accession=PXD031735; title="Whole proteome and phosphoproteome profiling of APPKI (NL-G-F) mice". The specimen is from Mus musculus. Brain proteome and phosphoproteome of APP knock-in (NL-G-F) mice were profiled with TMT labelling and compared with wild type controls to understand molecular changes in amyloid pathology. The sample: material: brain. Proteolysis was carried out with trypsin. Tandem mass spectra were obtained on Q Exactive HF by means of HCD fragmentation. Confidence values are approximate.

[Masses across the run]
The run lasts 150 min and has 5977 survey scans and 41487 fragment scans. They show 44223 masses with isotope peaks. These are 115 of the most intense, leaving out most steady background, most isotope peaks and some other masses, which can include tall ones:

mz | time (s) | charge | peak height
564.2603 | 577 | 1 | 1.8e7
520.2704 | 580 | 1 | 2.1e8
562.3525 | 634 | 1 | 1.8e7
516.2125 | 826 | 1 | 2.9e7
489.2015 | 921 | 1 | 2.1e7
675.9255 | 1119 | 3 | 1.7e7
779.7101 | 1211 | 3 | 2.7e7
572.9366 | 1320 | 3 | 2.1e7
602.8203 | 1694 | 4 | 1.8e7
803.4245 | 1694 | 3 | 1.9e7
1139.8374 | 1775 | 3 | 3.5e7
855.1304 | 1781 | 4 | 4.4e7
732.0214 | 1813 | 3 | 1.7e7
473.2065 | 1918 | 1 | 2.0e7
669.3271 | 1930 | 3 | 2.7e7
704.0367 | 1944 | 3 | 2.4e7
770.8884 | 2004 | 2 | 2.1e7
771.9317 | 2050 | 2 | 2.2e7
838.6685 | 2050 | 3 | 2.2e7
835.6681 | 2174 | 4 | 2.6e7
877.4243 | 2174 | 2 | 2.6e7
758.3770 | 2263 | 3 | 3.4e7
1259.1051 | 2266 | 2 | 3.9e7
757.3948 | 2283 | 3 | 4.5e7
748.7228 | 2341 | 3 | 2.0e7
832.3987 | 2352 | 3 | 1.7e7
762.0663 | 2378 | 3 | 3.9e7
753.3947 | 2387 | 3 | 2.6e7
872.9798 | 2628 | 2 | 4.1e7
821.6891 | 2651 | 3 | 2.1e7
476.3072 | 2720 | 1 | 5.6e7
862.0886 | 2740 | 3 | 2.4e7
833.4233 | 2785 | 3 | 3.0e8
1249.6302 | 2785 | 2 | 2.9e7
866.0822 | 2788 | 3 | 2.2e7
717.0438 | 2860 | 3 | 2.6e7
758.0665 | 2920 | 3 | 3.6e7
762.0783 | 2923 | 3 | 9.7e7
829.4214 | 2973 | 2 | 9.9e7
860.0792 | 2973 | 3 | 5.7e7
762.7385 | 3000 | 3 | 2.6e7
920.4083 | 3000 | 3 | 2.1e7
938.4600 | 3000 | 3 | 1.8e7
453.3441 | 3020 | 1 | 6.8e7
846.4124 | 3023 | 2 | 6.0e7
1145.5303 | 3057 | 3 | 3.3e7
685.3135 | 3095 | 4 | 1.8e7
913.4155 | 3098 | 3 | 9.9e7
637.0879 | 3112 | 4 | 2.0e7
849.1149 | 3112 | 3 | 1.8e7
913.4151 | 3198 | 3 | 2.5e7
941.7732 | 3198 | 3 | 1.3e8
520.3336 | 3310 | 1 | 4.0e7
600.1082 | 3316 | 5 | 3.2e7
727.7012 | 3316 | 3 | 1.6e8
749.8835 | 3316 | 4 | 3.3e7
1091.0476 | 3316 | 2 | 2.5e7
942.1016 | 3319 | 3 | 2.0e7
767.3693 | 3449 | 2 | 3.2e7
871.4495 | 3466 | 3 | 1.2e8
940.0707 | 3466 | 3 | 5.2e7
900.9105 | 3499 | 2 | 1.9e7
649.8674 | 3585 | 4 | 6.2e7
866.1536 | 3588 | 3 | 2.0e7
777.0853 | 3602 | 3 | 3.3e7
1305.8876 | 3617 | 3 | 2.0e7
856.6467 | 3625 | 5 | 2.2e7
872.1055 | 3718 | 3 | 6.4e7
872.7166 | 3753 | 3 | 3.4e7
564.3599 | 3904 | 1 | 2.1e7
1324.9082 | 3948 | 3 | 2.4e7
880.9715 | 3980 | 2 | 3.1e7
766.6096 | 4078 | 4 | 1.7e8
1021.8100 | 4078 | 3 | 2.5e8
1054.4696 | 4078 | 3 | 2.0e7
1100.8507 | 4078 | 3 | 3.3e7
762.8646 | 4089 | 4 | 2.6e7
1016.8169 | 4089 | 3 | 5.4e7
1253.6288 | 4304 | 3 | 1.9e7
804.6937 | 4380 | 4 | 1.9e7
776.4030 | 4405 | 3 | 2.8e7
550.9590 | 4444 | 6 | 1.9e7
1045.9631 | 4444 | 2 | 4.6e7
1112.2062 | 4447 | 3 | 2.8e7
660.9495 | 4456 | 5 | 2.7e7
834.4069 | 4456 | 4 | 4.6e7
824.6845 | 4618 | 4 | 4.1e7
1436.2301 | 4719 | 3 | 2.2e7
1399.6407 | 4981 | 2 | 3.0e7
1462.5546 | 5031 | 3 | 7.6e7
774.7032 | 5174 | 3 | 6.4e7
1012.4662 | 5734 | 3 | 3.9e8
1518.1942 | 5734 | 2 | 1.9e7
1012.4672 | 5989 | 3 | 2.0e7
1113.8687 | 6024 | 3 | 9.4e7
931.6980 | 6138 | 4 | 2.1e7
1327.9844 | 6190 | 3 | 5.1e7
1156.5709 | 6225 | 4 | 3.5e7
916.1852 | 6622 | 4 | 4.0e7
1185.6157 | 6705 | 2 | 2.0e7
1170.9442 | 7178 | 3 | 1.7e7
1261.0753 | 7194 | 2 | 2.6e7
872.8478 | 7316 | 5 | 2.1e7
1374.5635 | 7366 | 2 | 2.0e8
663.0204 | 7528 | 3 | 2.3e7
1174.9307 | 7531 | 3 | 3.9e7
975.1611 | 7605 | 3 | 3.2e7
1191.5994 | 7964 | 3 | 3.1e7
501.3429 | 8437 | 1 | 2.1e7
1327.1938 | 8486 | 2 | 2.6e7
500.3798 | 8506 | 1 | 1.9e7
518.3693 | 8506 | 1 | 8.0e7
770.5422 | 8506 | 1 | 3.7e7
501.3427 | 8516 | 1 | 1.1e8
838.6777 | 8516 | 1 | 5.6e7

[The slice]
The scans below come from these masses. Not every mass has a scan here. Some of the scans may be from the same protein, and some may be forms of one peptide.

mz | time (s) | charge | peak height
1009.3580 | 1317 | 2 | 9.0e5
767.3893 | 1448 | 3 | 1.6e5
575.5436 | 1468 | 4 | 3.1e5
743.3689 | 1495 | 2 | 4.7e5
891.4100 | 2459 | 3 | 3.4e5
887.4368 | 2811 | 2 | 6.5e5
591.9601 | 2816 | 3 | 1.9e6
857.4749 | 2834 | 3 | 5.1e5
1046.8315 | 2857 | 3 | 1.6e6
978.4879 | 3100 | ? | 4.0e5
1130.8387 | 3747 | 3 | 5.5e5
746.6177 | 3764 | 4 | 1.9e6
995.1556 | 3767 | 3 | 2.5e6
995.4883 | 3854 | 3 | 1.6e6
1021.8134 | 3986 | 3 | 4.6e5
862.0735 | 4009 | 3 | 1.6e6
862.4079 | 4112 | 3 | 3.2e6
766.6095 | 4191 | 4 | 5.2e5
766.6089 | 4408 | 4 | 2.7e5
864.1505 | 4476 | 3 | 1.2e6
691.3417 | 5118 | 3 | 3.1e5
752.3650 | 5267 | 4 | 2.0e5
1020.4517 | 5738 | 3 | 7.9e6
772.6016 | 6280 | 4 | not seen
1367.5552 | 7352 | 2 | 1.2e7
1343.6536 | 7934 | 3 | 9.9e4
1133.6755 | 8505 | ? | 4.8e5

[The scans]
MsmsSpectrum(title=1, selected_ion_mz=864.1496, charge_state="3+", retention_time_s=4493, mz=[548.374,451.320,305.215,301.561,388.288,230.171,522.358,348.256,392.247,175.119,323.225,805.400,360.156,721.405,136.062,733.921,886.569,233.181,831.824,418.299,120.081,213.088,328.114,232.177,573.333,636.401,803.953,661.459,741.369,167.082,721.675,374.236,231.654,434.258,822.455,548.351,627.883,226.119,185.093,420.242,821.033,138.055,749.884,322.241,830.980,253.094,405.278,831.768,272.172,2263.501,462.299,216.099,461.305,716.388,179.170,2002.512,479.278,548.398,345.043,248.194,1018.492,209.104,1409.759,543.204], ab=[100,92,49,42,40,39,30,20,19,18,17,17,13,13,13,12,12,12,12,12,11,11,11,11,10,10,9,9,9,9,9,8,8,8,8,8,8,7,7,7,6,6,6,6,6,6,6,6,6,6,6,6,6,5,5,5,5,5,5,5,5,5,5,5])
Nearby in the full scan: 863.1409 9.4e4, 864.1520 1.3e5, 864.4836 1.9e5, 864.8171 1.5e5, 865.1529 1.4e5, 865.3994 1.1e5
Annotated peaks: y1+ 451.320, y2+ 548.374, y3+ 661.459, y5+ 886.569, b1+ 392.247, b2+ 479.278, b4+ 721.405, b5+ 822.455, b6++ 627.883, b8++ 733.921, b10-H3PO4++ 803.953, cleaved tag 305.215
Candidates:
1) (tmtpro)-SSIETK(tmtpro)PDAS(ph)PQLPK(tmtpro) | 0.99

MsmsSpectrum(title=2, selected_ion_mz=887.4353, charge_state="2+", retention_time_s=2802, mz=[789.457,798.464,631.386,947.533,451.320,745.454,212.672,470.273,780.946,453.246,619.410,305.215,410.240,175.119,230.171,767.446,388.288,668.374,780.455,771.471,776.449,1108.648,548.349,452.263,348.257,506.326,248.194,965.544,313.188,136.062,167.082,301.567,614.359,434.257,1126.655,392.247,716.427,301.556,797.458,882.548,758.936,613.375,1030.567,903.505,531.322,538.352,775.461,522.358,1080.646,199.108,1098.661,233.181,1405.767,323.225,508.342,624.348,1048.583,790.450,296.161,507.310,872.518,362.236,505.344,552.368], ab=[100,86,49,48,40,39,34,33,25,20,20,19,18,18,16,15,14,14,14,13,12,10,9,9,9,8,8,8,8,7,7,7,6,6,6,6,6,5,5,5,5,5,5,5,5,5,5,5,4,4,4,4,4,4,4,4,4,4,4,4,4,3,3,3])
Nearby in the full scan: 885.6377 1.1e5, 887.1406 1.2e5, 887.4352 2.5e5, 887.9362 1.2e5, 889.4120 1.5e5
Annotated peaks: y1+ 175.119, y4+ 470.273, y6+ 668.374, b1+ 392.247, b2+ 548.349, y4-H2O+ 452.263, y4-NH3+ 453.246, y9-H3PO4+ 947.533, b2-NH3+ 531.322, b3-H3PO4+ 631.386, internal PTP 296.161, cleaved tag 305.215
Candidates:
1) (tmtpro)-SRT(ph)PS(ph)LPTPPTR | 0.90
2) (tmtpro)-SRT(ph)PSLPT(ph)PPTR | 0.05
The peaks do not settle the modification site.

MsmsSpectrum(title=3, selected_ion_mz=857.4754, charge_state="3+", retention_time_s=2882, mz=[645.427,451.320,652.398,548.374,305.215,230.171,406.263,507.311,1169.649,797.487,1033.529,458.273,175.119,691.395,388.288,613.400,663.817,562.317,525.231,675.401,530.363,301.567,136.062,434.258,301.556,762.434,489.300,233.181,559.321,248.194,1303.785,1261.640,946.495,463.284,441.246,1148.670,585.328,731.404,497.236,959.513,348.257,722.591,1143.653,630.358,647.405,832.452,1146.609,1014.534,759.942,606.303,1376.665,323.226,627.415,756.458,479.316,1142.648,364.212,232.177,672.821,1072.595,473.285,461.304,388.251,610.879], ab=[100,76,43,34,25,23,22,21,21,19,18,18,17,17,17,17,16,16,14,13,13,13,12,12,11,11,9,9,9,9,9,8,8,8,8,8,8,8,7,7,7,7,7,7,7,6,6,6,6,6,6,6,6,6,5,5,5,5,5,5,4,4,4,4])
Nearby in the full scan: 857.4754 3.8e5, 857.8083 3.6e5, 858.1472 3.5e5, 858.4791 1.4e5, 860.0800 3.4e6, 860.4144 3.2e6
Annotated peaks: y1+ 451.320, y2+ 548.374, y3+ 645.427, y8+ 1072.595, y9+ 1169.649, y9++ 585.328, b1+ 406.263, b2+ 507.311, b4+ 691.395, b6++ 610.879, y2-H2O+ 530.363, y3-H2O+ 627.415, y4-H2O+ 756.458, b2-H2O+ 489.300, b7-H3PO4+ 1303.785, b7-H3PO4++ 652.398, a2+ 479.316, internal PPGSGE 525.231, cleaved tag 305.215
Candidates:
1) (tmtpro)-TTPSPK(tmtpro)T(ph)PPGSGEPPK(tmtpro) | 0.99

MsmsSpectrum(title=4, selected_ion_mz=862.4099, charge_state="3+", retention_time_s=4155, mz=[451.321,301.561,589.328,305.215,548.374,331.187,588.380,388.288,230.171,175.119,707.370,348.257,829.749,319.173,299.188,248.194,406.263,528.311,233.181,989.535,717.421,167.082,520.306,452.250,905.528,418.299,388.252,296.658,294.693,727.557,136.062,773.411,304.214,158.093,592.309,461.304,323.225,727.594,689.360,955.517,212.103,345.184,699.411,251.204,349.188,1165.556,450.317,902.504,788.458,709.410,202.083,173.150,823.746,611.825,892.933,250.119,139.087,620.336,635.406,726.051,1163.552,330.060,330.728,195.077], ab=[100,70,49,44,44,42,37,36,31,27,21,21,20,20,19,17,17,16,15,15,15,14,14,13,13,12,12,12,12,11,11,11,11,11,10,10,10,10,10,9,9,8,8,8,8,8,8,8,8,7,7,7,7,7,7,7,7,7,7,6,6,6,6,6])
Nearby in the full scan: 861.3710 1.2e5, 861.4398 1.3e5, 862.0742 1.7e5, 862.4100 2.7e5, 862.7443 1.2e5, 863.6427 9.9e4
Annotated peaks: y1+ 451.321, y2+ 588.380, y2++ 294.693, y3+ 717.421, y4+ 788.458, y5+ 902.504, y6+ 989.535, b1+ 406.263, b2+ 520.306, y3-H2O+ 699.411, b3-H3PO4+ 589.328, b5-H3PO4+ 773.411, cleaved tag 305.215
Candidates:
1) (tmtpro)-TNS(ph)PSIS(ph)PSM(ox)LSNAEHK(tmtpro) with an M+1 precursor | 0.80
2) (tmtpro)-TNS(ph)PSISPS(ph)M(ox)LSNAEHK(tmtpro) with an M+1 precursor | 0.10
The peaks do not settle the modification site.

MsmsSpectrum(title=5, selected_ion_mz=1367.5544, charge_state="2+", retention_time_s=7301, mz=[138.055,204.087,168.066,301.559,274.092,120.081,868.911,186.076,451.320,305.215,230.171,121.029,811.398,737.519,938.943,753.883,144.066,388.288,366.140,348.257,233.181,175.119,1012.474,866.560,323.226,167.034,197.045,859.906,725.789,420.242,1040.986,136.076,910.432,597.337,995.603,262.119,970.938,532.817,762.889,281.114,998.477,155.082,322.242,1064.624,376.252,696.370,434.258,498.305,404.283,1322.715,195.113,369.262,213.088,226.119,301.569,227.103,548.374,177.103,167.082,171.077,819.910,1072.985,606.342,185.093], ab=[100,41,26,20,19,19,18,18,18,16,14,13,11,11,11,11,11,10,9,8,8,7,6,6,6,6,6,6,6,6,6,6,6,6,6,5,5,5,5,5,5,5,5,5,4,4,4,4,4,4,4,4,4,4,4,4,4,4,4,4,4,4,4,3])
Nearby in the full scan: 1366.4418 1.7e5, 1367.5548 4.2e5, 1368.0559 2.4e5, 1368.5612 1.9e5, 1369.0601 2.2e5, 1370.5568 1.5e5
Annotated peaks: no ion series assigned
Candidates: no reliable match

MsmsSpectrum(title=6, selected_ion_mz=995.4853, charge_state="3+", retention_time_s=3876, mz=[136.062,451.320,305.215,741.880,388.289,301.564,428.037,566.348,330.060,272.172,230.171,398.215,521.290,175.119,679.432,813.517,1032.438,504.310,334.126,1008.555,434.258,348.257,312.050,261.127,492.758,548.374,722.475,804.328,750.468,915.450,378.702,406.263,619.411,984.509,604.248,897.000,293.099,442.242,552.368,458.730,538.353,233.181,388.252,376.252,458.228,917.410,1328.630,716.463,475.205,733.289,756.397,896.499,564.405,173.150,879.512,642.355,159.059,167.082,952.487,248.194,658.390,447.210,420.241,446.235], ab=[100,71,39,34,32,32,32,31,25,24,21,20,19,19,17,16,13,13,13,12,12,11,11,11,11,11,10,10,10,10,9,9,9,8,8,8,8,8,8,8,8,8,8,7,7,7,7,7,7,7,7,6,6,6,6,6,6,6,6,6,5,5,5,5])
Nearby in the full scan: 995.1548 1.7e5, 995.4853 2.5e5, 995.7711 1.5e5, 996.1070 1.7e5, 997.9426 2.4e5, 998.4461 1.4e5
Annotated peaks: y1+ 175.119, y2+ 272.172, b1+ 406.263, b2+ 521.290, b6+ 915.450, b6++ 458.228, y4-H3PO4+ 442.242, b11-H3PO4++ 896.499, cleaved tag 305.215, b6++ 13C 458.730, b11-H3PO4++ 13C 897.000
Candidates:
1) (tmtpro)-TDHGAEIVYK(tmtpro)S(ph)PVVSGDTS(ph)PR with an M+1 precursor | 0.50
2) (tmtpro)-TDHGAEIVYK(tmtpro)S(ph)PVVSGDT(ph)SPR with an M+1 precursor | 0.05
3) (tmtpro)-TDHGAEIVYK(tmtpro)SPVVS(ph)GDTS(ph)PR with an M+1 precursor | 0.05
4) anything else | 0.40
The peaks do not settle the modification site.

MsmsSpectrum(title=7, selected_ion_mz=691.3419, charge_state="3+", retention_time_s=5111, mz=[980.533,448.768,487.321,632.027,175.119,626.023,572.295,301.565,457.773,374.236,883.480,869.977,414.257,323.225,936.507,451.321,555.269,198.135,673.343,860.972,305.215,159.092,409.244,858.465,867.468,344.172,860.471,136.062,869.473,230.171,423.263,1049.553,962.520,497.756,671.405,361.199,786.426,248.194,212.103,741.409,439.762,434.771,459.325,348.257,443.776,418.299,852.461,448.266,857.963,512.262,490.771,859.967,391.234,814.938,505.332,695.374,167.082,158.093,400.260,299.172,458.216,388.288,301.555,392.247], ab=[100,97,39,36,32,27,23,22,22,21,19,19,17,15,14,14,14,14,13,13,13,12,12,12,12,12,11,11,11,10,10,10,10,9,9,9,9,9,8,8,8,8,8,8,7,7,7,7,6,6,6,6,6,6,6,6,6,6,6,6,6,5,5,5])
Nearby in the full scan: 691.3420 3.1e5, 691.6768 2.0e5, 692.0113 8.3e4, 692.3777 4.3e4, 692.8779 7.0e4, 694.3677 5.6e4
Annotated peaks: y1+ 175.119, y2+ 361.199, y4+ 572.295, y5+ 673.343, y6+ 786.426, y7+ 883.480, y8+ 980.533, y8++ 490.771, b1+ 392.247, b2+ 505.332, y1-NH3+ 158.093, y2-NH3+ 344.172, y3-NH3+ 458.216, y4-NH3+ 555.269, y8-H2O+ 962.520, y9-H3PO4+ 1049.553, b2-H2O+ 487.321, b4-H3PO4+ 671.405, b5-H3PO4++ 414.257, b6-H3PO4++ 497.756, internal PPIT 409.244, immonium W 159.092, cleaved tag 305.215
Candidates:
1) (tmtpro)-SLPS(ph)RS(ph)PPITPNWR | 0.70
2) (tmtpro)-S(ph)LPSRS(ph)PPITPNWR | 0.25
The peaks do not settle the modification site.

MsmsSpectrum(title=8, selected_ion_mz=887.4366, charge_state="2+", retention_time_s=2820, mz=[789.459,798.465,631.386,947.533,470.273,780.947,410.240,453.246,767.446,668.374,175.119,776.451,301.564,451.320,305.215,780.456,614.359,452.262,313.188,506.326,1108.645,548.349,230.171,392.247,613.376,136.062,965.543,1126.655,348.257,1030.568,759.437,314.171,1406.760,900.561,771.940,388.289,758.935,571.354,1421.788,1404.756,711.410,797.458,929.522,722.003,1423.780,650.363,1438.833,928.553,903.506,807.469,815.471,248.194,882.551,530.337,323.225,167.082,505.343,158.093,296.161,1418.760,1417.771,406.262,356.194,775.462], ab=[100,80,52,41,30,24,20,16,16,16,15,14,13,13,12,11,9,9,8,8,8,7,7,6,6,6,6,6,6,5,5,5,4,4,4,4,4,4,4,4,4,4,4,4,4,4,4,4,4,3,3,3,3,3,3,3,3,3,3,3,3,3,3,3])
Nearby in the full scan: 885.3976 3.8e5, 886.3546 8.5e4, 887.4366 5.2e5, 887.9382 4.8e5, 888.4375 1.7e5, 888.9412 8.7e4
Same precursor as scan 2 and at about the same time. A modification may sit on another residue here, which would move the fragments between the two sites. The peaks in common include scan 2's b1+, b2+, y1+ and y4+.
Annotated peaks: y1+ 175.119, y4+ 470.273, b1+ 392.247, b2+ 548.349, y1-NH3+ 158.093, y3-NH3+ 356.194, y4-H2O+ 452.262, y4-NH3+ 453.246, y6-H3PO4+ 650.363, y9-H3PO4+ 947.533, b2-H2O+ 530.337, b3-H3PO4+ 631.386, b5-H3PO4+ 815.471, b6-H3PO4+ 928.553, internal PPT 296.161, cleaved tag 305.215
Candidates:
1) (tmtpro)-SRT(ph)PSLPT(ph)PPTR | 0.90
2) (tmtpro)-SRT(ph)PS(ph)LPTPPTR | 0.05
The peaks do not settle the modification site.

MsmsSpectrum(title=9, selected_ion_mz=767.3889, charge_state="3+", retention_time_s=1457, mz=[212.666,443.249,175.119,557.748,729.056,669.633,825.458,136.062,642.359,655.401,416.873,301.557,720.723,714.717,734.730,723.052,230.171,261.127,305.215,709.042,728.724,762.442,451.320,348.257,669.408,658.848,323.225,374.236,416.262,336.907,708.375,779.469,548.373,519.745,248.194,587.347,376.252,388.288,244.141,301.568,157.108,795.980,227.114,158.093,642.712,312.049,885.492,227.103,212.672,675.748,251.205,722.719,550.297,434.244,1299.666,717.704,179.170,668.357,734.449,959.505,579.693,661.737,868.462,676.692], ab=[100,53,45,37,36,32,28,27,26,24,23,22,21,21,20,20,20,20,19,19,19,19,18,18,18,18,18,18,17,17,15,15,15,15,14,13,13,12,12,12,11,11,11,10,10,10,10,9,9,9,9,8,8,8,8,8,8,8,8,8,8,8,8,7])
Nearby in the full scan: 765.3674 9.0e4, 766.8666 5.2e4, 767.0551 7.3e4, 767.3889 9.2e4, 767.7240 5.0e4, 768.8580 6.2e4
Annotated peaks: y1+ 175.119, y3+ 416.262, y5+ 642.359, y7+ 885.492, y7++ 443.249, y9++ 550.297, b1+ 376.252, b4+ 762.442, y1-H2O+ 157.108, y1-NH3+ 158.093, y7-NH3+ 868.462, y7-H2O++ 434.244, b9-H3PO4++ 658.848, a1+ 348.257, a4+ 734.449, cleaved tag 305.215
Candidates:
1) (tmtpro)-ARTES(ph)RDVDSRPEIQR with an M+1 precursor | 0.80
2) (tmtpro)-ART(ph)ESRDVDSRPEIQR with an M+1 precursor | 0.10
The peaks do not settle the modification site.

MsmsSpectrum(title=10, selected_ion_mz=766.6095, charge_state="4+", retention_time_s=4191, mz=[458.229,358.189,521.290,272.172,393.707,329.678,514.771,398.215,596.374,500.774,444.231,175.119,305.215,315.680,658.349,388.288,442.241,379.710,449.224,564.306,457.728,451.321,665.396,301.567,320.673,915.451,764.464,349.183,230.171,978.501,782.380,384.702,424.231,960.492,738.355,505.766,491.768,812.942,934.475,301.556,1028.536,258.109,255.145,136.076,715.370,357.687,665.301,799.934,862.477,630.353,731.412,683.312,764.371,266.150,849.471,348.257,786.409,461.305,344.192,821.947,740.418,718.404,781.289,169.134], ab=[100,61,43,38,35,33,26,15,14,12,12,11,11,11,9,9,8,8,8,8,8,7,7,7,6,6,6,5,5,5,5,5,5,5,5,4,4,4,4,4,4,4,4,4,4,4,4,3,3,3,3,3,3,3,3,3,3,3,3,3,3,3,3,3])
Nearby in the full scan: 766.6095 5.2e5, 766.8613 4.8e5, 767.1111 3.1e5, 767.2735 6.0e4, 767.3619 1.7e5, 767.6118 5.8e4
Annotated peaks: y1+ 175.119, y2+ 272.172, b2+ 521.290, b3+ 658.349, b3++ 329.678, b4+ 715.370, b4++ 358.189, b5+ 786.409, b5++ 393.707, b6+ 915.451, b6++ 458.229, b7+ 1028.536, b7++ 514.771, b8++ 564.306, y2-NH3+ 255.145, y4-H3PO4+ 442.241, y7-H3PO4+ 781.289, b3-H2O++ 320.673, b4-H2O++ 349.183, b5-H2O++ 384.702, b6-H2O++ 449.224, b7-H2O++ 505.766, a3+ 630.353, internal GAE 258.109, internal YK(tmtpro) 596.374, immonium Y 136.076, cleaved tag 305.215
Candidates:
1) (tmtpro)-TDHGAEIVYK(tmtpro)S(ph)PVVS(ph)GDTS(ph)PR | 0.70
2) (tmtpro)-TDHGAEIVY(ph)K(tmtpro)SPVVS(ph)GDTS(ph)PR | 0.15
3) (tmtpro)-TDHGAEIVY(ph)K(tmtpro)S(ph)PVVSGDTS(ph)PR | 0.05
The peaks do not settle the modification site.

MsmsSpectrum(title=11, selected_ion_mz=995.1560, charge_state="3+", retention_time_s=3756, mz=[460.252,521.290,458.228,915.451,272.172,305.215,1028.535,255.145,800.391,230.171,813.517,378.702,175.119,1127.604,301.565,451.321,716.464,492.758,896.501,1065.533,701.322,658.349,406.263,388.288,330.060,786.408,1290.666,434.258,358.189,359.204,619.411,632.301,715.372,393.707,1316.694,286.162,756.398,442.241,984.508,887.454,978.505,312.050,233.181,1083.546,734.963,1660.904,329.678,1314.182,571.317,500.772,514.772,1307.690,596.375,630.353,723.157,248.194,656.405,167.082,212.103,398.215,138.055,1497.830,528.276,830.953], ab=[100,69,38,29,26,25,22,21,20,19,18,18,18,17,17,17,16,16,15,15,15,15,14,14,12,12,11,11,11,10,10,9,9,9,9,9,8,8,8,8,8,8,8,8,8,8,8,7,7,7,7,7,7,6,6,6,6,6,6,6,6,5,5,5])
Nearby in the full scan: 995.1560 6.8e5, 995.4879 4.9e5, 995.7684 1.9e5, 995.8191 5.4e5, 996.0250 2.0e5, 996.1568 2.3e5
Annotated peaks: y1+ 175.119, y2+ 272.172, y3+ 359.204, y4+ 460.252, y6+ 632.301, b1+ 406.263, b2+ 521.290, b3+ 658.349, b3++ 329.678, b4+ 715.372, b4++ 358.189, b5+ 786.408, b5++ 393.707, b6+ 915.451, b6++ 458.228, b7+ 1028.535, b7++ 514.772, b8+ 1127.604, b9+ 1290.666, y2-NH3+ 255.145, y4-H2O+ 442.241, y7-H3PO4+ 701.322, y8-H3PO4+ 800.391, b11-H3PO4++ 896.501, a3+ 630.353, a6+ 887.454, internal YK(tmtpro) 596.375, cleaved tag 305.215
Candidates:
1) (tmtpro)-TDHGAEIVYK(tmtpro)S(ph)PVVS(ph)GDTSPR | 0.95

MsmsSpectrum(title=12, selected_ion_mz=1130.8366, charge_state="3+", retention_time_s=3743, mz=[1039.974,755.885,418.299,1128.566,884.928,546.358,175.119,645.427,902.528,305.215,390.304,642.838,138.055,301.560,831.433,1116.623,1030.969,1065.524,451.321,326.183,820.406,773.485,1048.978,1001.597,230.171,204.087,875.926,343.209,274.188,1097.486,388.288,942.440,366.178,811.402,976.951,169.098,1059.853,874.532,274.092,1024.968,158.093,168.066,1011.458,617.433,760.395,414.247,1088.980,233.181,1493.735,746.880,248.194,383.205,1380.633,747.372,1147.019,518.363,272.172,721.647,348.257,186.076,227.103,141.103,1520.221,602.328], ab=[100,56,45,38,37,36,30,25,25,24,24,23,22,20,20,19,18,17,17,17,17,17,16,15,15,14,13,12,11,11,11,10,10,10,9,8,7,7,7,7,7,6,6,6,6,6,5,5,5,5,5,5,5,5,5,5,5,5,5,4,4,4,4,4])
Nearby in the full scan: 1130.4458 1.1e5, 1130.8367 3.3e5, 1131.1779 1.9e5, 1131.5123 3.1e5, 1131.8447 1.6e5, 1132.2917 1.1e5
Annotated peaks: y1+ 175.119, y3+ 343.209, y4+ 414.247, y6+ 602.328, y8+ 760.395, y9+ 831.433, y12+ 1128.566, y13++ 642.838, y15++ 755.885, y16++ 820.406, y17++ 884.928, y18++ 942.440, b1+ 418.299, b2+ 546.358, b3+ 645.427, b4+ 773.485, b5+ 902.528, b6+ 1001.597, b7+ 1116.623, y1-NH3+ 158.093, y3-NH3+ 326.183, y15-NH3+ 1493.735, y15-H2O++ 746.880, y15-NH3++ 747.372, y16-H2O++ 811.402, y17-H2O++ 875.926, y19-H3PO4++ 976.951, a1+ 390.304, a2+ 518.363, a3+ 617.433, a5+ 874.532, internal PA-CO 141.103, internal PA 169.098, internal EP 227.103, internal PER 383.205, cleaved tag 305.215
Candidates:
1) (tmtpro)-IQVQEVDGS(ph)S(ph)DEEPERPAEASATSAPAR | 0.99

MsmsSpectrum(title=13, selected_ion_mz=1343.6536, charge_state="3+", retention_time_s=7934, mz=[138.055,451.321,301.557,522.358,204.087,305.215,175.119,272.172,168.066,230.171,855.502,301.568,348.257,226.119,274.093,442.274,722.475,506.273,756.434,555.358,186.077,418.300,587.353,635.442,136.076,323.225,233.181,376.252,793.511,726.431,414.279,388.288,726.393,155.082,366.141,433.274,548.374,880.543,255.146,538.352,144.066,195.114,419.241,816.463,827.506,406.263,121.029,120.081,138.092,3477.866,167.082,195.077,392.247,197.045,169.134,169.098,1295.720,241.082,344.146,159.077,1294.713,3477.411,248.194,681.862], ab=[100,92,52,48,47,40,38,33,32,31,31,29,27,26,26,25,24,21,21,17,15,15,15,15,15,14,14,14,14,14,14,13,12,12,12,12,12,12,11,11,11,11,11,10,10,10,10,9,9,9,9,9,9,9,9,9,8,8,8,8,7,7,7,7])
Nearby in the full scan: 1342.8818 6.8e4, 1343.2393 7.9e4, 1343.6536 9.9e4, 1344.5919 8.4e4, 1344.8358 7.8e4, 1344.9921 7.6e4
Annotated peaks: y1+ 451.321, y2+ 522.358, y3+ 635.442, y4+ 722.475, y5+ 793.511, y6+ 880.543, y10+ 1294.713, b1+ 442.274, b2+ 555.358, b4+ 756.434, b5+ 855.502, a1+ 414.279, a5+ 827.506, internal DEV 344.146, cleaved tag 305.215, y10+ 13C 1295.720
Candidates:
1) (tmtpro)-HLSNVSS(ph)TGSIDM(ox)VDS(ph)PQLATLADEVSASLAK(tmtpro) with an M+1 precursor | 0.25
2) (tmtpro)-HLSNVS(ph)STGSIDM(ox)VDS(ph)PQLATLADEVSASLAK(tmtpro) with an M+1 precursor | 0.20
3) (tmtpro)-HLSNVSSTGS(ph)IDM(ox)VDS(ph)PQLATLADEVSASLAK(tmtpro) with an M+1 precursor | 0.05
4) (tmtpro)-HLSNVSST(ph)GSIDM(ox)VDS(ph)PQLATLADEVSASLAK(tmtpro) with an M+1 precursor | 0.05
5) anything else | 0.45
The peaks do not settle the modification site.

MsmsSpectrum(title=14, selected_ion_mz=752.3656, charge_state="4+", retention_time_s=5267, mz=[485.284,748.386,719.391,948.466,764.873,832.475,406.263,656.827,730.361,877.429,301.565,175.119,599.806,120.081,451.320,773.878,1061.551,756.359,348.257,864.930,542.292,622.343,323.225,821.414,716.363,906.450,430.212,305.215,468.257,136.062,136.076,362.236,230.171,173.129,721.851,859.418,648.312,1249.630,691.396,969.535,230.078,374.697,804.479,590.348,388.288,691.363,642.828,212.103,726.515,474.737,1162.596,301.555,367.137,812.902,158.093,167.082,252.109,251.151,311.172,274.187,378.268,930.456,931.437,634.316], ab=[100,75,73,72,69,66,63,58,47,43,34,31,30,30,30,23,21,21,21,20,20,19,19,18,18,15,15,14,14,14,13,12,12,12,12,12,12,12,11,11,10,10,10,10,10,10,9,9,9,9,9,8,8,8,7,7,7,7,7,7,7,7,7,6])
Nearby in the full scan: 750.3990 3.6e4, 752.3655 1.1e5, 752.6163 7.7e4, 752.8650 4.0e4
Annotated peaks: y1+ 175.119, y2+ 274.187, y4+ 485.284, y5+ 622.343, b1+ 406.263, b3+ 590.348, b4+ 719.391, b5+ 832.475, b6+ 969.535, b7++ 542.292, b8++ 599.806, b9++ 656.827, b10++ 730.361, b11++ 773.878, y1-NH3+ 158.093, y4-NH3+ 468.257, y6-H3PO4+ 691.363, y7-H3PO4+ 748.386, y7-H3PO4++ 374.697, y8-H3PO4+ 877.429, y9-H3PO4+ 948.466, y9-H3PO4++ 474.737, y10-H3PO4+ 1061.551, y11-H3PO4+ 1162.596, y12-H3PO4+ 1249.630, b9-NH3++ 648.312, b10-NH3++ 721.851, b11-H2O++ 764.873, b12-H2O++ 821.414, b13-H2O++ 864.930, a1+ 378.268, a4+ 691.396, a5+ 804.479, internal PN 212.103, internal ND 230.078, internal LH 251.151, internal HN 252.109, internal PNV 311.172, internal HND 367.137, immonium F 120.081, cleaved tag 305.215
Candidates:
1) (tmtpro)-TPSELHNDNFSLSTIAEGS(ph)HPNVR | 0.99

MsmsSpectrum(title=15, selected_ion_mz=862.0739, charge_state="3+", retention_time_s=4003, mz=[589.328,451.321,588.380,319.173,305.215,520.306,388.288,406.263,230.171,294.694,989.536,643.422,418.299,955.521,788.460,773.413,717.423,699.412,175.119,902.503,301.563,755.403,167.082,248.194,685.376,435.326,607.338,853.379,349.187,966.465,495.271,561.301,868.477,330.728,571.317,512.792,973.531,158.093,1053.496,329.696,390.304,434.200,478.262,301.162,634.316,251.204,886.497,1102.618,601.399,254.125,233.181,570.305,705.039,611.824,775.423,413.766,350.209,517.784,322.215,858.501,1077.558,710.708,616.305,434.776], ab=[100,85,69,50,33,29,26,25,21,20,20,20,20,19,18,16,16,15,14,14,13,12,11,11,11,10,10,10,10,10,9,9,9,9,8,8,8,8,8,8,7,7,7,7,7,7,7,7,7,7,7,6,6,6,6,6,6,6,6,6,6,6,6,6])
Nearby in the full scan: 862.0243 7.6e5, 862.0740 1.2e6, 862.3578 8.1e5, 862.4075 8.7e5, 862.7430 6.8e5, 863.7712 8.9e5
Annotated peaks: y1+ 451.321, y2+ 588.380, y2++ 294.694, y3+ 717.423, y4+ 788.460, y5+ 902.503, y6+ 989.536, y6++ 495.271, y7+ 1102.618, b1+ 406.263, b2+ 520.306, y3-H2O+ 699.412, y3-H2O++ 350.209, b3-H3PO4+ 589.328, b5-H3PO4+ 773.413, b5-H2O+ 853.379, b6-H3PO4+ 886.497, b6-H2O+ 966.465, b7-H3PO4+ 973.531, b7-H2O+ 1053.496, cleaved tag 305.215
Candidates:
1) (tmtpro)-TNS(ph)PSISPS(ph)M(ox)LSNAEHK(tmtpro) | 0.40
2) (tmtpro)-TNS(ph)PSIS(ph)PSM(ox)LSNAEHK(tmtpro) | 0.35
3) (tmtpro)-TNSPS(ph)IS(ph)PSM(ox)LSNAEHK(tmtpro) | 0.15
4) (tmtpro)-TNSPS(ph)ISPS(ph)M(ox)LSNAEHK(tmtpro) | 0.10
The peaks do not settle the modification site.

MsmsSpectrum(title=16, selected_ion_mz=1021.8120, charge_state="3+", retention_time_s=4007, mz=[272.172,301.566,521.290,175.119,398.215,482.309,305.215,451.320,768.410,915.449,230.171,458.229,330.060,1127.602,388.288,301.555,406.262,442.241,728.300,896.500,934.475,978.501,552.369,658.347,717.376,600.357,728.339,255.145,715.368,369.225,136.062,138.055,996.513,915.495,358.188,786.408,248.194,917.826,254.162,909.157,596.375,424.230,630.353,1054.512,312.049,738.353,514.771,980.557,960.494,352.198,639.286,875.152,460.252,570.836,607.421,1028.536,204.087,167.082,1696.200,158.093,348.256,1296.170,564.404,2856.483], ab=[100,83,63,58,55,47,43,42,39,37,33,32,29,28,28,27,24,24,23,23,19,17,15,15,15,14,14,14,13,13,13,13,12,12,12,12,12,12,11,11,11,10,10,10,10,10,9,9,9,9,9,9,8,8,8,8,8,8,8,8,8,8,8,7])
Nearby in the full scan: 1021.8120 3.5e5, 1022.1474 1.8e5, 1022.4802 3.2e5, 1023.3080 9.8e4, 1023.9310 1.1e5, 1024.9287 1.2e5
Annotated peaks: y1+ 175.119, y2+ 272.172, b1+ 406.262, b2+ 521.290, b3+ 658.347, b4+ 715.368, b4++ 358.188, b5+ 786.408, b6+ 915.449, b6++ 458.229, b7+ 1028.536, b7++ 514.771, b8+ 1127.602, y1-NH3+ 158.093, y2-H2O+ 254.162, y2-NH3+ 255.145, y4-H3PO4+ 442.241, y10-H3PO4+ 996.513, a3+ 630.353, cleaved tag 305.215
Candidates:
1) (tmtpro)-TDHGAEIVY(ph)K(tmtpro)S(ph)PVVSGDTS(ph)PR | 0.40
2) (tmtpro)-TDHGAEIVYK(tmtpro)S(ph)PVVS(ph)GDTS(ph)PR | 0.35
3) (tmtpro)-TDHGAEIVY(ph)K(tmtpro)S(ph)PVVS(ph)GDTSPR | 0.15
The peaks do not settle the modification site.

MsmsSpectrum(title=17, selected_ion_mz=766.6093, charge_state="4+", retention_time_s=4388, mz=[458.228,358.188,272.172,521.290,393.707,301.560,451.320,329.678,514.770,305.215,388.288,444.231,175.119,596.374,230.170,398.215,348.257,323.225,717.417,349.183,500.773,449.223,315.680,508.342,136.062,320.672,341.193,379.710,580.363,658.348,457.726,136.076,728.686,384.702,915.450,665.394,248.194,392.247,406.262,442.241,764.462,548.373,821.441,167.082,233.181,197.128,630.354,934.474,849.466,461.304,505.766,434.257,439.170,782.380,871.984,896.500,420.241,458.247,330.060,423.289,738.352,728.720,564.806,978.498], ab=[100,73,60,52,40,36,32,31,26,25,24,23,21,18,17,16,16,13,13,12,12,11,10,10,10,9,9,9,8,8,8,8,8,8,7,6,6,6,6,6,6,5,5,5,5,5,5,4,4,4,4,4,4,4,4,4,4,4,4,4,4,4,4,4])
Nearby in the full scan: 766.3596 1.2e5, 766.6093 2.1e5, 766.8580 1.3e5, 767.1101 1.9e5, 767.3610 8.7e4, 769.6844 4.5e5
Relative to scan 11, this peptide measures about 79.96 Da heavier. Shared peaks include that scan's b3++, b4++, b5++, b6+, b6++, b7++, y1+ and y2+. Shifted by that mass: scan 11's y3+ to 439.170.
Annotated peaks: y1+ 175.119, y2+ 272.172, y3+ 439.170, b1+ 406.262, b2+ 521.290, b3+ 658.348, b3++ 329.678, b4++ 358.188, b5++ 393.707, b6+ 915.450, b6++ 458.228, b7++ 514.770, y3-H3PO4+ 341.193, y4-H3PO4+ 442.241, b3-H2O++ 320.672, b4-H2O++ 349.183, b5-H2O++ 384.702, b6-H2O++ 449.223, b7-H2O++ 505.766, b11-H3PO4++ 896.500, a3+ 630.354, internal PV 197.128, internal YK(tmtpro) 596.374, immonium Y 136.076, cleaved tag 305.215
Candidates:
1) (tmtpro)-TDHGAEIVYK(tmtpro)S(ph)PVVS(ph)GDTS(ph)PR | 0.80
2) (tmtpro)-TDHGAEIVY(ph)K(tmtpro)S(ph)PVVSGDTS(ph)PR | 0.05
3) anything else | 0.15
The peaks do not settle the modification site.

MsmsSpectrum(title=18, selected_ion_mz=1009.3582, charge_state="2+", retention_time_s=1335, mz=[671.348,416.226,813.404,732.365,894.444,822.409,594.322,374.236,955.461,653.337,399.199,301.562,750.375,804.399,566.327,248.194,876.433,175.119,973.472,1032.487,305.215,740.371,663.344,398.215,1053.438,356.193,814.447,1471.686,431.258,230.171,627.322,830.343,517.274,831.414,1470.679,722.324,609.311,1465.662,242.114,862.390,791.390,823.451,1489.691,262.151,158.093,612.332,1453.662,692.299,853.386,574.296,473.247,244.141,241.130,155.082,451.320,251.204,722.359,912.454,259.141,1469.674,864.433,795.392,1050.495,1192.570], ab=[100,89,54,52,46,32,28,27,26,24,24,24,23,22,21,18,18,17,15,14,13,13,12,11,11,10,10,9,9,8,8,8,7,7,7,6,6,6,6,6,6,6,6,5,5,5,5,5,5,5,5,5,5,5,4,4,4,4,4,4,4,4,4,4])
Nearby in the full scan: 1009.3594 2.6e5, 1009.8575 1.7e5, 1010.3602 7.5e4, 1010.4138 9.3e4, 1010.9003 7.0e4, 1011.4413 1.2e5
Annotated peaks: y1+ 175.119, y2+ 262.151, y4+ 416.226, y5+ 517.274, y6+ 574.296, y7+ 671.348, b3+ 692.299, y1-NH3+ 158.093, y2-H2O+ 244.141, y4-H2O+ 398.215, y4-NH3+ 399.199, y7-H2O+ 653.337, y8-H3PO4+ 740.371, y10-H3PO4+ 894.444, b2-H3PO4+ 431.258, b3-H3PO4+ 594.322, internal PG 155.082, internal PGS 242.114, cleaved tag 305.215
Candidates:
1) (tmtpro)-S(ph)GYS(ph)S(ph)PGS(ph)PGTPGSR | 0.95

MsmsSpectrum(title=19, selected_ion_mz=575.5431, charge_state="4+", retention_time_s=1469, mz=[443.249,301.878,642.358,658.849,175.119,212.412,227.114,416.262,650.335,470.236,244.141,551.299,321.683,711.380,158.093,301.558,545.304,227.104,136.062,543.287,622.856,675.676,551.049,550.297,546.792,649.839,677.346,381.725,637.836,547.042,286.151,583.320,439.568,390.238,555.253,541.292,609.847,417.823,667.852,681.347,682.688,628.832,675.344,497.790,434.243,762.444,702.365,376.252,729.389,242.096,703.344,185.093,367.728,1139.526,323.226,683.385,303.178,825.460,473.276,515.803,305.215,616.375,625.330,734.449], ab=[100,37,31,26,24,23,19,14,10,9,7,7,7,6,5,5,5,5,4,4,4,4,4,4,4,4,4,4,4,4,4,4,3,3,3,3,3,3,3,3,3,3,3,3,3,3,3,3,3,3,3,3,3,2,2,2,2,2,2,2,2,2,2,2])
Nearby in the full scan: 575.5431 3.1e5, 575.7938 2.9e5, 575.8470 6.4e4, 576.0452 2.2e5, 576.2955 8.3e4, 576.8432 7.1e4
Annotated peaks: y1+ 175.119, y2+ 303.178, y3+ 416.262, y4+ 545.304, y5+ 642.358, y5++ 321.683, y7++ 443.249, y9++ 550.297, b1+ 376.252, b4+ 762.444, b4++ 381.725, y1-NH3+ 158.093, y2-NH3+ 286.151, y5-NH3+ 625.330, y7-H2O++ 434.243, y9-H2O++ 541.292, y11-NH3++ 677.346, b3-NH3+ 616.375, b9-H3PO4++ 658.849, b10-H3PO4++ 702.365, a4+ 734.449, parent-H3PO4++++ 551.049, internal PE 227.104, internal SR 244.141, internal SRPE 470.236, cleaved tag 305.215, parent-H3PO4++++ 13C 551.299
Candidates:
1) (tmtpro)-ARTES(ph)RDVDSRPEIQR | 0.85
2) (tmtpro)-ARTESRDVDS(ph)RPEIQR | 0.15
The peaks do not settle the modification site.

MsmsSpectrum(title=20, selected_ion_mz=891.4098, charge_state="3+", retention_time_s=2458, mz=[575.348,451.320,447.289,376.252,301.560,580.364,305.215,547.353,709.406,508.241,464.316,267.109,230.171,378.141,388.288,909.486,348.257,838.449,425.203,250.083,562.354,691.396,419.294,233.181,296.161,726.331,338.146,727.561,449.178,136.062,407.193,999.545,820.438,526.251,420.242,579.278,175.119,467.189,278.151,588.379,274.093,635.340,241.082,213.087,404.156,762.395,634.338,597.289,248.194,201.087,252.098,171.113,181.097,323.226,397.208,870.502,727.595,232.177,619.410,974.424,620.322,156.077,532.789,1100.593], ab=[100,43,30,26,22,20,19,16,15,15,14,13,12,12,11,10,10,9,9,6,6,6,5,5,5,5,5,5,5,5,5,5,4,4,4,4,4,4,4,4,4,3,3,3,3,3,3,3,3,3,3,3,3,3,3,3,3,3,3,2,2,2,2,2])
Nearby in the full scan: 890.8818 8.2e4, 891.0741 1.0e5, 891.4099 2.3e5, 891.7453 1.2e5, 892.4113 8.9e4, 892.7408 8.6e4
Annotated peaks: no ion series assigned
Candidates: no reliable match

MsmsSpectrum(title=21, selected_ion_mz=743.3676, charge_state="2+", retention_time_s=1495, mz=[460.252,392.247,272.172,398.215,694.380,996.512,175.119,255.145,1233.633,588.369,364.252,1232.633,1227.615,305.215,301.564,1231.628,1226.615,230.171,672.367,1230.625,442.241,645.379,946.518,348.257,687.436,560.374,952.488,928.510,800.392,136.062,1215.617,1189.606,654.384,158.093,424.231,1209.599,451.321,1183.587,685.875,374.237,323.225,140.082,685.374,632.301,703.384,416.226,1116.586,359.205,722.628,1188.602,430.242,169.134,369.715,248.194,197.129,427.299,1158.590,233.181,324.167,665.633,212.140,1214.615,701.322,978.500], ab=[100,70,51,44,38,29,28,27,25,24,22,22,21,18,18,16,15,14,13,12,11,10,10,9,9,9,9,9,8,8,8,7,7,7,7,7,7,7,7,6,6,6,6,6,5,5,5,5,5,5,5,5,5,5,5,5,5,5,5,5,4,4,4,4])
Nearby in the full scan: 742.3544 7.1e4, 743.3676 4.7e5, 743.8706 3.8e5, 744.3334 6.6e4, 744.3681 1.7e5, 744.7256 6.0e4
Compared with scan 11, the neutral mass is about 1497.73 Da lighter. The peaks in common include that scan's y1+, y2+, y3+, y4+ and y6+.
Annotated peaks: y1+ 175.119, y2+ 272.172, y3+ 359.205, y4+ 460.252, y6+ 632.301, b1+ 392.247, b3+ 588.369, b4+ 687.436, y1-NH3+ 158.093, y2-NH3+ 255.145, y4-H2O+ 442.241, y7-H3PO4+ 701.322, y8-H3PO4+ 800.392, y10-H3PO4+ 996.512, b7-H3PO4+ 928.510, b9-H3PO4+ 1116.586, a1+ 364.252, a3+ 560.374, parent-H3PO4++ 694.380, internal PV-CO 169.134, internal PV 197.129, cleaved tag 305.215
Candidates:
1) (tmtpro)-SPVVS(ph)GDTSPR | 0.95

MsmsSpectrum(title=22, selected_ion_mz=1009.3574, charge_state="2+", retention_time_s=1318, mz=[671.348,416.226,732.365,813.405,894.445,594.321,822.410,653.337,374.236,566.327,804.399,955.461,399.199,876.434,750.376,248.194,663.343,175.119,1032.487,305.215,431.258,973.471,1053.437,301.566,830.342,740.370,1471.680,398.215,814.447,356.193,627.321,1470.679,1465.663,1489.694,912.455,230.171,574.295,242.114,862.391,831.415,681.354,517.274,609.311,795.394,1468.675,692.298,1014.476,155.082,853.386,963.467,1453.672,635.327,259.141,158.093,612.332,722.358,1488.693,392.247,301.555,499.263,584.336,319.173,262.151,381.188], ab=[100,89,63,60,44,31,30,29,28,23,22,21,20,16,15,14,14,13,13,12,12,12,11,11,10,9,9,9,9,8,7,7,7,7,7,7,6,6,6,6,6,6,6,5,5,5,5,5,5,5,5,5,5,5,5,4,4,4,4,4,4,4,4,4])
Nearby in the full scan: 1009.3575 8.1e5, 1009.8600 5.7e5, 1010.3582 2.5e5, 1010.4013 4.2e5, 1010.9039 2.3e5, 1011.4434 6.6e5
The same precursor as scan 18 and at about the same time. Recurring here: that scan's b3+, y1+, y2+, y4+, y5+, y6+ and y7+.
Annotated peaks: y1+ 175.119, y2+ 262.151, y3+ 319.173, y4+ 416.226, y5+ 517.274, y6+ 574.295, y7+ 671.348, b3+ 692.298, y1-NH3+ 158.093, y4-H2O+ 398.215, y4-NH3+ 399.199, y5-H2O+ 499.263, y7-H2O+ 653.337, y8-H3PO4+ 740.370, y10-H3PO4+ 894.445, b2-H3PO4+ 431.258, b3-H3PO4+ 594.321, internal PG 155.082, internal PGS 242.114, cleaved tag 305.215
Candidates:
1) (tmtpro)-S(ph)GYS(ph)S(ph)PGS(ph)PGTPGSR | 0.70
2) (tmtpro)-SGY(ph)S(ph)S(ph)PGS(ph)PGTPGSR | 0.15
3) anything else | 0.15
The peaks do not settle the modification site.

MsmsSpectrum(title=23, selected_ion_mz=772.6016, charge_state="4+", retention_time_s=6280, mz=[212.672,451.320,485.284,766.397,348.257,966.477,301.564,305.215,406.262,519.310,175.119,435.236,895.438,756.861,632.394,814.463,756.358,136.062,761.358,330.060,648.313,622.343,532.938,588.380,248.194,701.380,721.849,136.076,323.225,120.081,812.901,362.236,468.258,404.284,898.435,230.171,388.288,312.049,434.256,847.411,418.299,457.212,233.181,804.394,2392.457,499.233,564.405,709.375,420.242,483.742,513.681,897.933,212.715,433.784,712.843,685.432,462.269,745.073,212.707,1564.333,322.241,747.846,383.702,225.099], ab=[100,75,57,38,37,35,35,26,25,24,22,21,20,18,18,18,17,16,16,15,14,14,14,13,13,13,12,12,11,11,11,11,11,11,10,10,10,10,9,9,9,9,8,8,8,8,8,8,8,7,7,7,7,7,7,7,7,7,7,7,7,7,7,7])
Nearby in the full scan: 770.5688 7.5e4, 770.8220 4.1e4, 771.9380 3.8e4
Against scan 14, the neutral mass is about 80.94 Da heavier. The peaks in common include that scan's b1+, y1+, y4+ and y5+.
Annotated peaks: y1+ 175.119, y4+ 485.284, y5+ 622.343, y6+ 709.375, y7+ 766.397, y7++ 383.702, y8+ 895.438, y9+ 966.477, y9++ 483.742, b1+ 406.262, y4-NH3+ 468.258, b4-H3PO4+ 701.380, b5-H3PO4+ 814.463, b9-H3PO4++ 648.313, b10-H3PO4++ 721.849, immonium F 120.081, cleaved tag 305.215
Candidates:
1) (tmtpro)-TPS(ph)ELHN(deam)DNFS(ph)LSTIAEGSHPNVR | 0.50
2) (tmtpro)-TPS(ph)ELHNDN(deam)FS(ph)LSTIAEGSHPNVR | 0.40

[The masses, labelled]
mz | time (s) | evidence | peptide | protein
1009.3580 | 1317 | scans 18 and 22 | (tmtpro)-S(ph)GYS(ph)S(ph)PGS(ph)PGTPGSR | Mapt
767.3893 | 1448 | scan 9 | (tmtpro)-ARTES(ph)RDVDSRPEIQR with an M+1 precursor (site uncertain) | Cmtm4
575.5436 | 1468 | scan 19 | (tmtpro)-ARTES(ph)RDVDSRPEIQR (site uncertain) | Cmtm4
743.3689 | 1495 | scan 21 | (tmtpro)-SPVVS(ph)GDTSPR | Mapt
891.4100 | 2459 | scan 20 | not assigned | -
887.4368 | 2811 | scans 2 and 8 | (tmtpro)-SRT(ph)PSLPT(ph)PPTR (site uncertain) | Mapt
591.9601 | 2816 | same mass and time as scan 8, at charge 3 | (tmtpro)-SRT(ph)PSLPT(ph)PPTR (site uncertain) | Mapt
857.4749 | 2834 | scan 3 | (tmtpro)-TTPSPK(tmtpro)T(ph)PPGSGEPPK(tmtpro) | Mapt
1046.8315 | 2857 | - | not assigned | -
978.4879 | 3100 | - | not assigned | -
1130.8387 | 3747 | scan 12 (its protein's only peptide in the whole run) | (tmtpro)-IQVQEVDGS(ph)S(ph)DEEPERPAEASATSAPAR | Spag1 (rests on one peptide)
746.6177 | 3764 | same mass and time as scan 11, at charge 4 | (tmtpro)-TDHGAEIVYK(tmtpro)S(ph)PVVS(ph)GDTSPR | Mapt
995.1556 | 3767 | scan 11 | (tmtpro)-TDHGAEIVYK(tmtpro)S(ph)PVVS(ph)GDTSPR | Mapt
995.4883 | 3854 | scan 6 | (tmtpro)-TDHGAEIVYK(tmtpro)S(ph)PVVSGDTS(ph)PR with an M+1 precursor (only a guess) | Mapt, if the peptide is right
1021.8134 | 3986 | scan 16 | (tmtpro)-TDHGAEIVY(ph)K(tmtpro)S(ph)PVVSGDTS(ph)PR (site uncertain) | Mapt
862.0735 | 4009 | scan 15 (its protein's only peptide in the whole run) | (tmtpro)-TNS(ph)PSISPS(ph)M(ox)LSNAEHK(tmtpro) (site uncertain) | Atxn2 (rests on one peptide)
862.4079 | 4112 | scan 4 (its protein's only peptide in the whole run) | (tmtpro)-TNS(ph)PSIS(ph)PSM(ox)LSNAEHK(tmtpro) with an M+1 precursor (site uncertain) | Atxn2 (rests on one peptide)
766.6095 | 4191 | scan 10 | (tmtpro)-TDHGAEIVYK(tmtpro)S(ph)PVVS(ph)GDTS(ph)PR (site uncertain) | Mapt
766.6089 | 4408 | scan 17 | (tmtpro)-TDHGAEIVYK(tmtpro)S(ph)PVVS(ph)GDTS(ph)PR (site uncertain) | Mapt
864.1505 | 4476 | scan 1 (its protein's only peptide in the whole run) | (tmtpro)-SSIETK(tmtpro)PDAS(ph)PQLPK(tmtpro) | Gramd1b (rests on one peptide)
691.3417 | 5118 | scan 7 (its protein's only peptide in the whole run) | (tmtpro)-SLPS(ph)RS(ph)PPITPNWR (site uncertain) | Ptpn3 (rests on one peptide)
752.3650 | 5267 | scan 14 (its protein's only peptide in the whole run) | (tmtpro)-TPSELHNDNFSLSTIAEGS(ph)HPNVR | Cspg5 (rests on one peptide)
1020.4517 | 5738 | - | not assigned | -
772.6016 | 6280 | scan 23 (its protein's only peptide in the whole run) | (tmtpro)-TPS(ph)ELHN(deam)DNFS(ph)LSTIAEGSHPNVR (uncertain) | Cspg5 (rests on one peptide)
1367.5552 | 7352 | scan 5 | not assigned | -
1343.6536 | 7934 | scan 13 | (tmtpro)-HLSNVSS(ph)TGSIDM(ox)VDS(ph)PQLATLADEVSASLAK(tmtpro) with an M+1 precursor (only a guess) | Mapt, if the peptide is right
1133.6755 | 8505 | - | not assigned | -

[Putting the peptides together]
- Scans 2, 3, 8, 10, 11, 16, 17, 18, 21 and 22: 5 peptides of Microtubule-associated protein tau (Mapt, P10637). These scans cover residues 467-482, 487-513 and 678-698 of its 733 residues. Scans 6 and 13 may belong here too.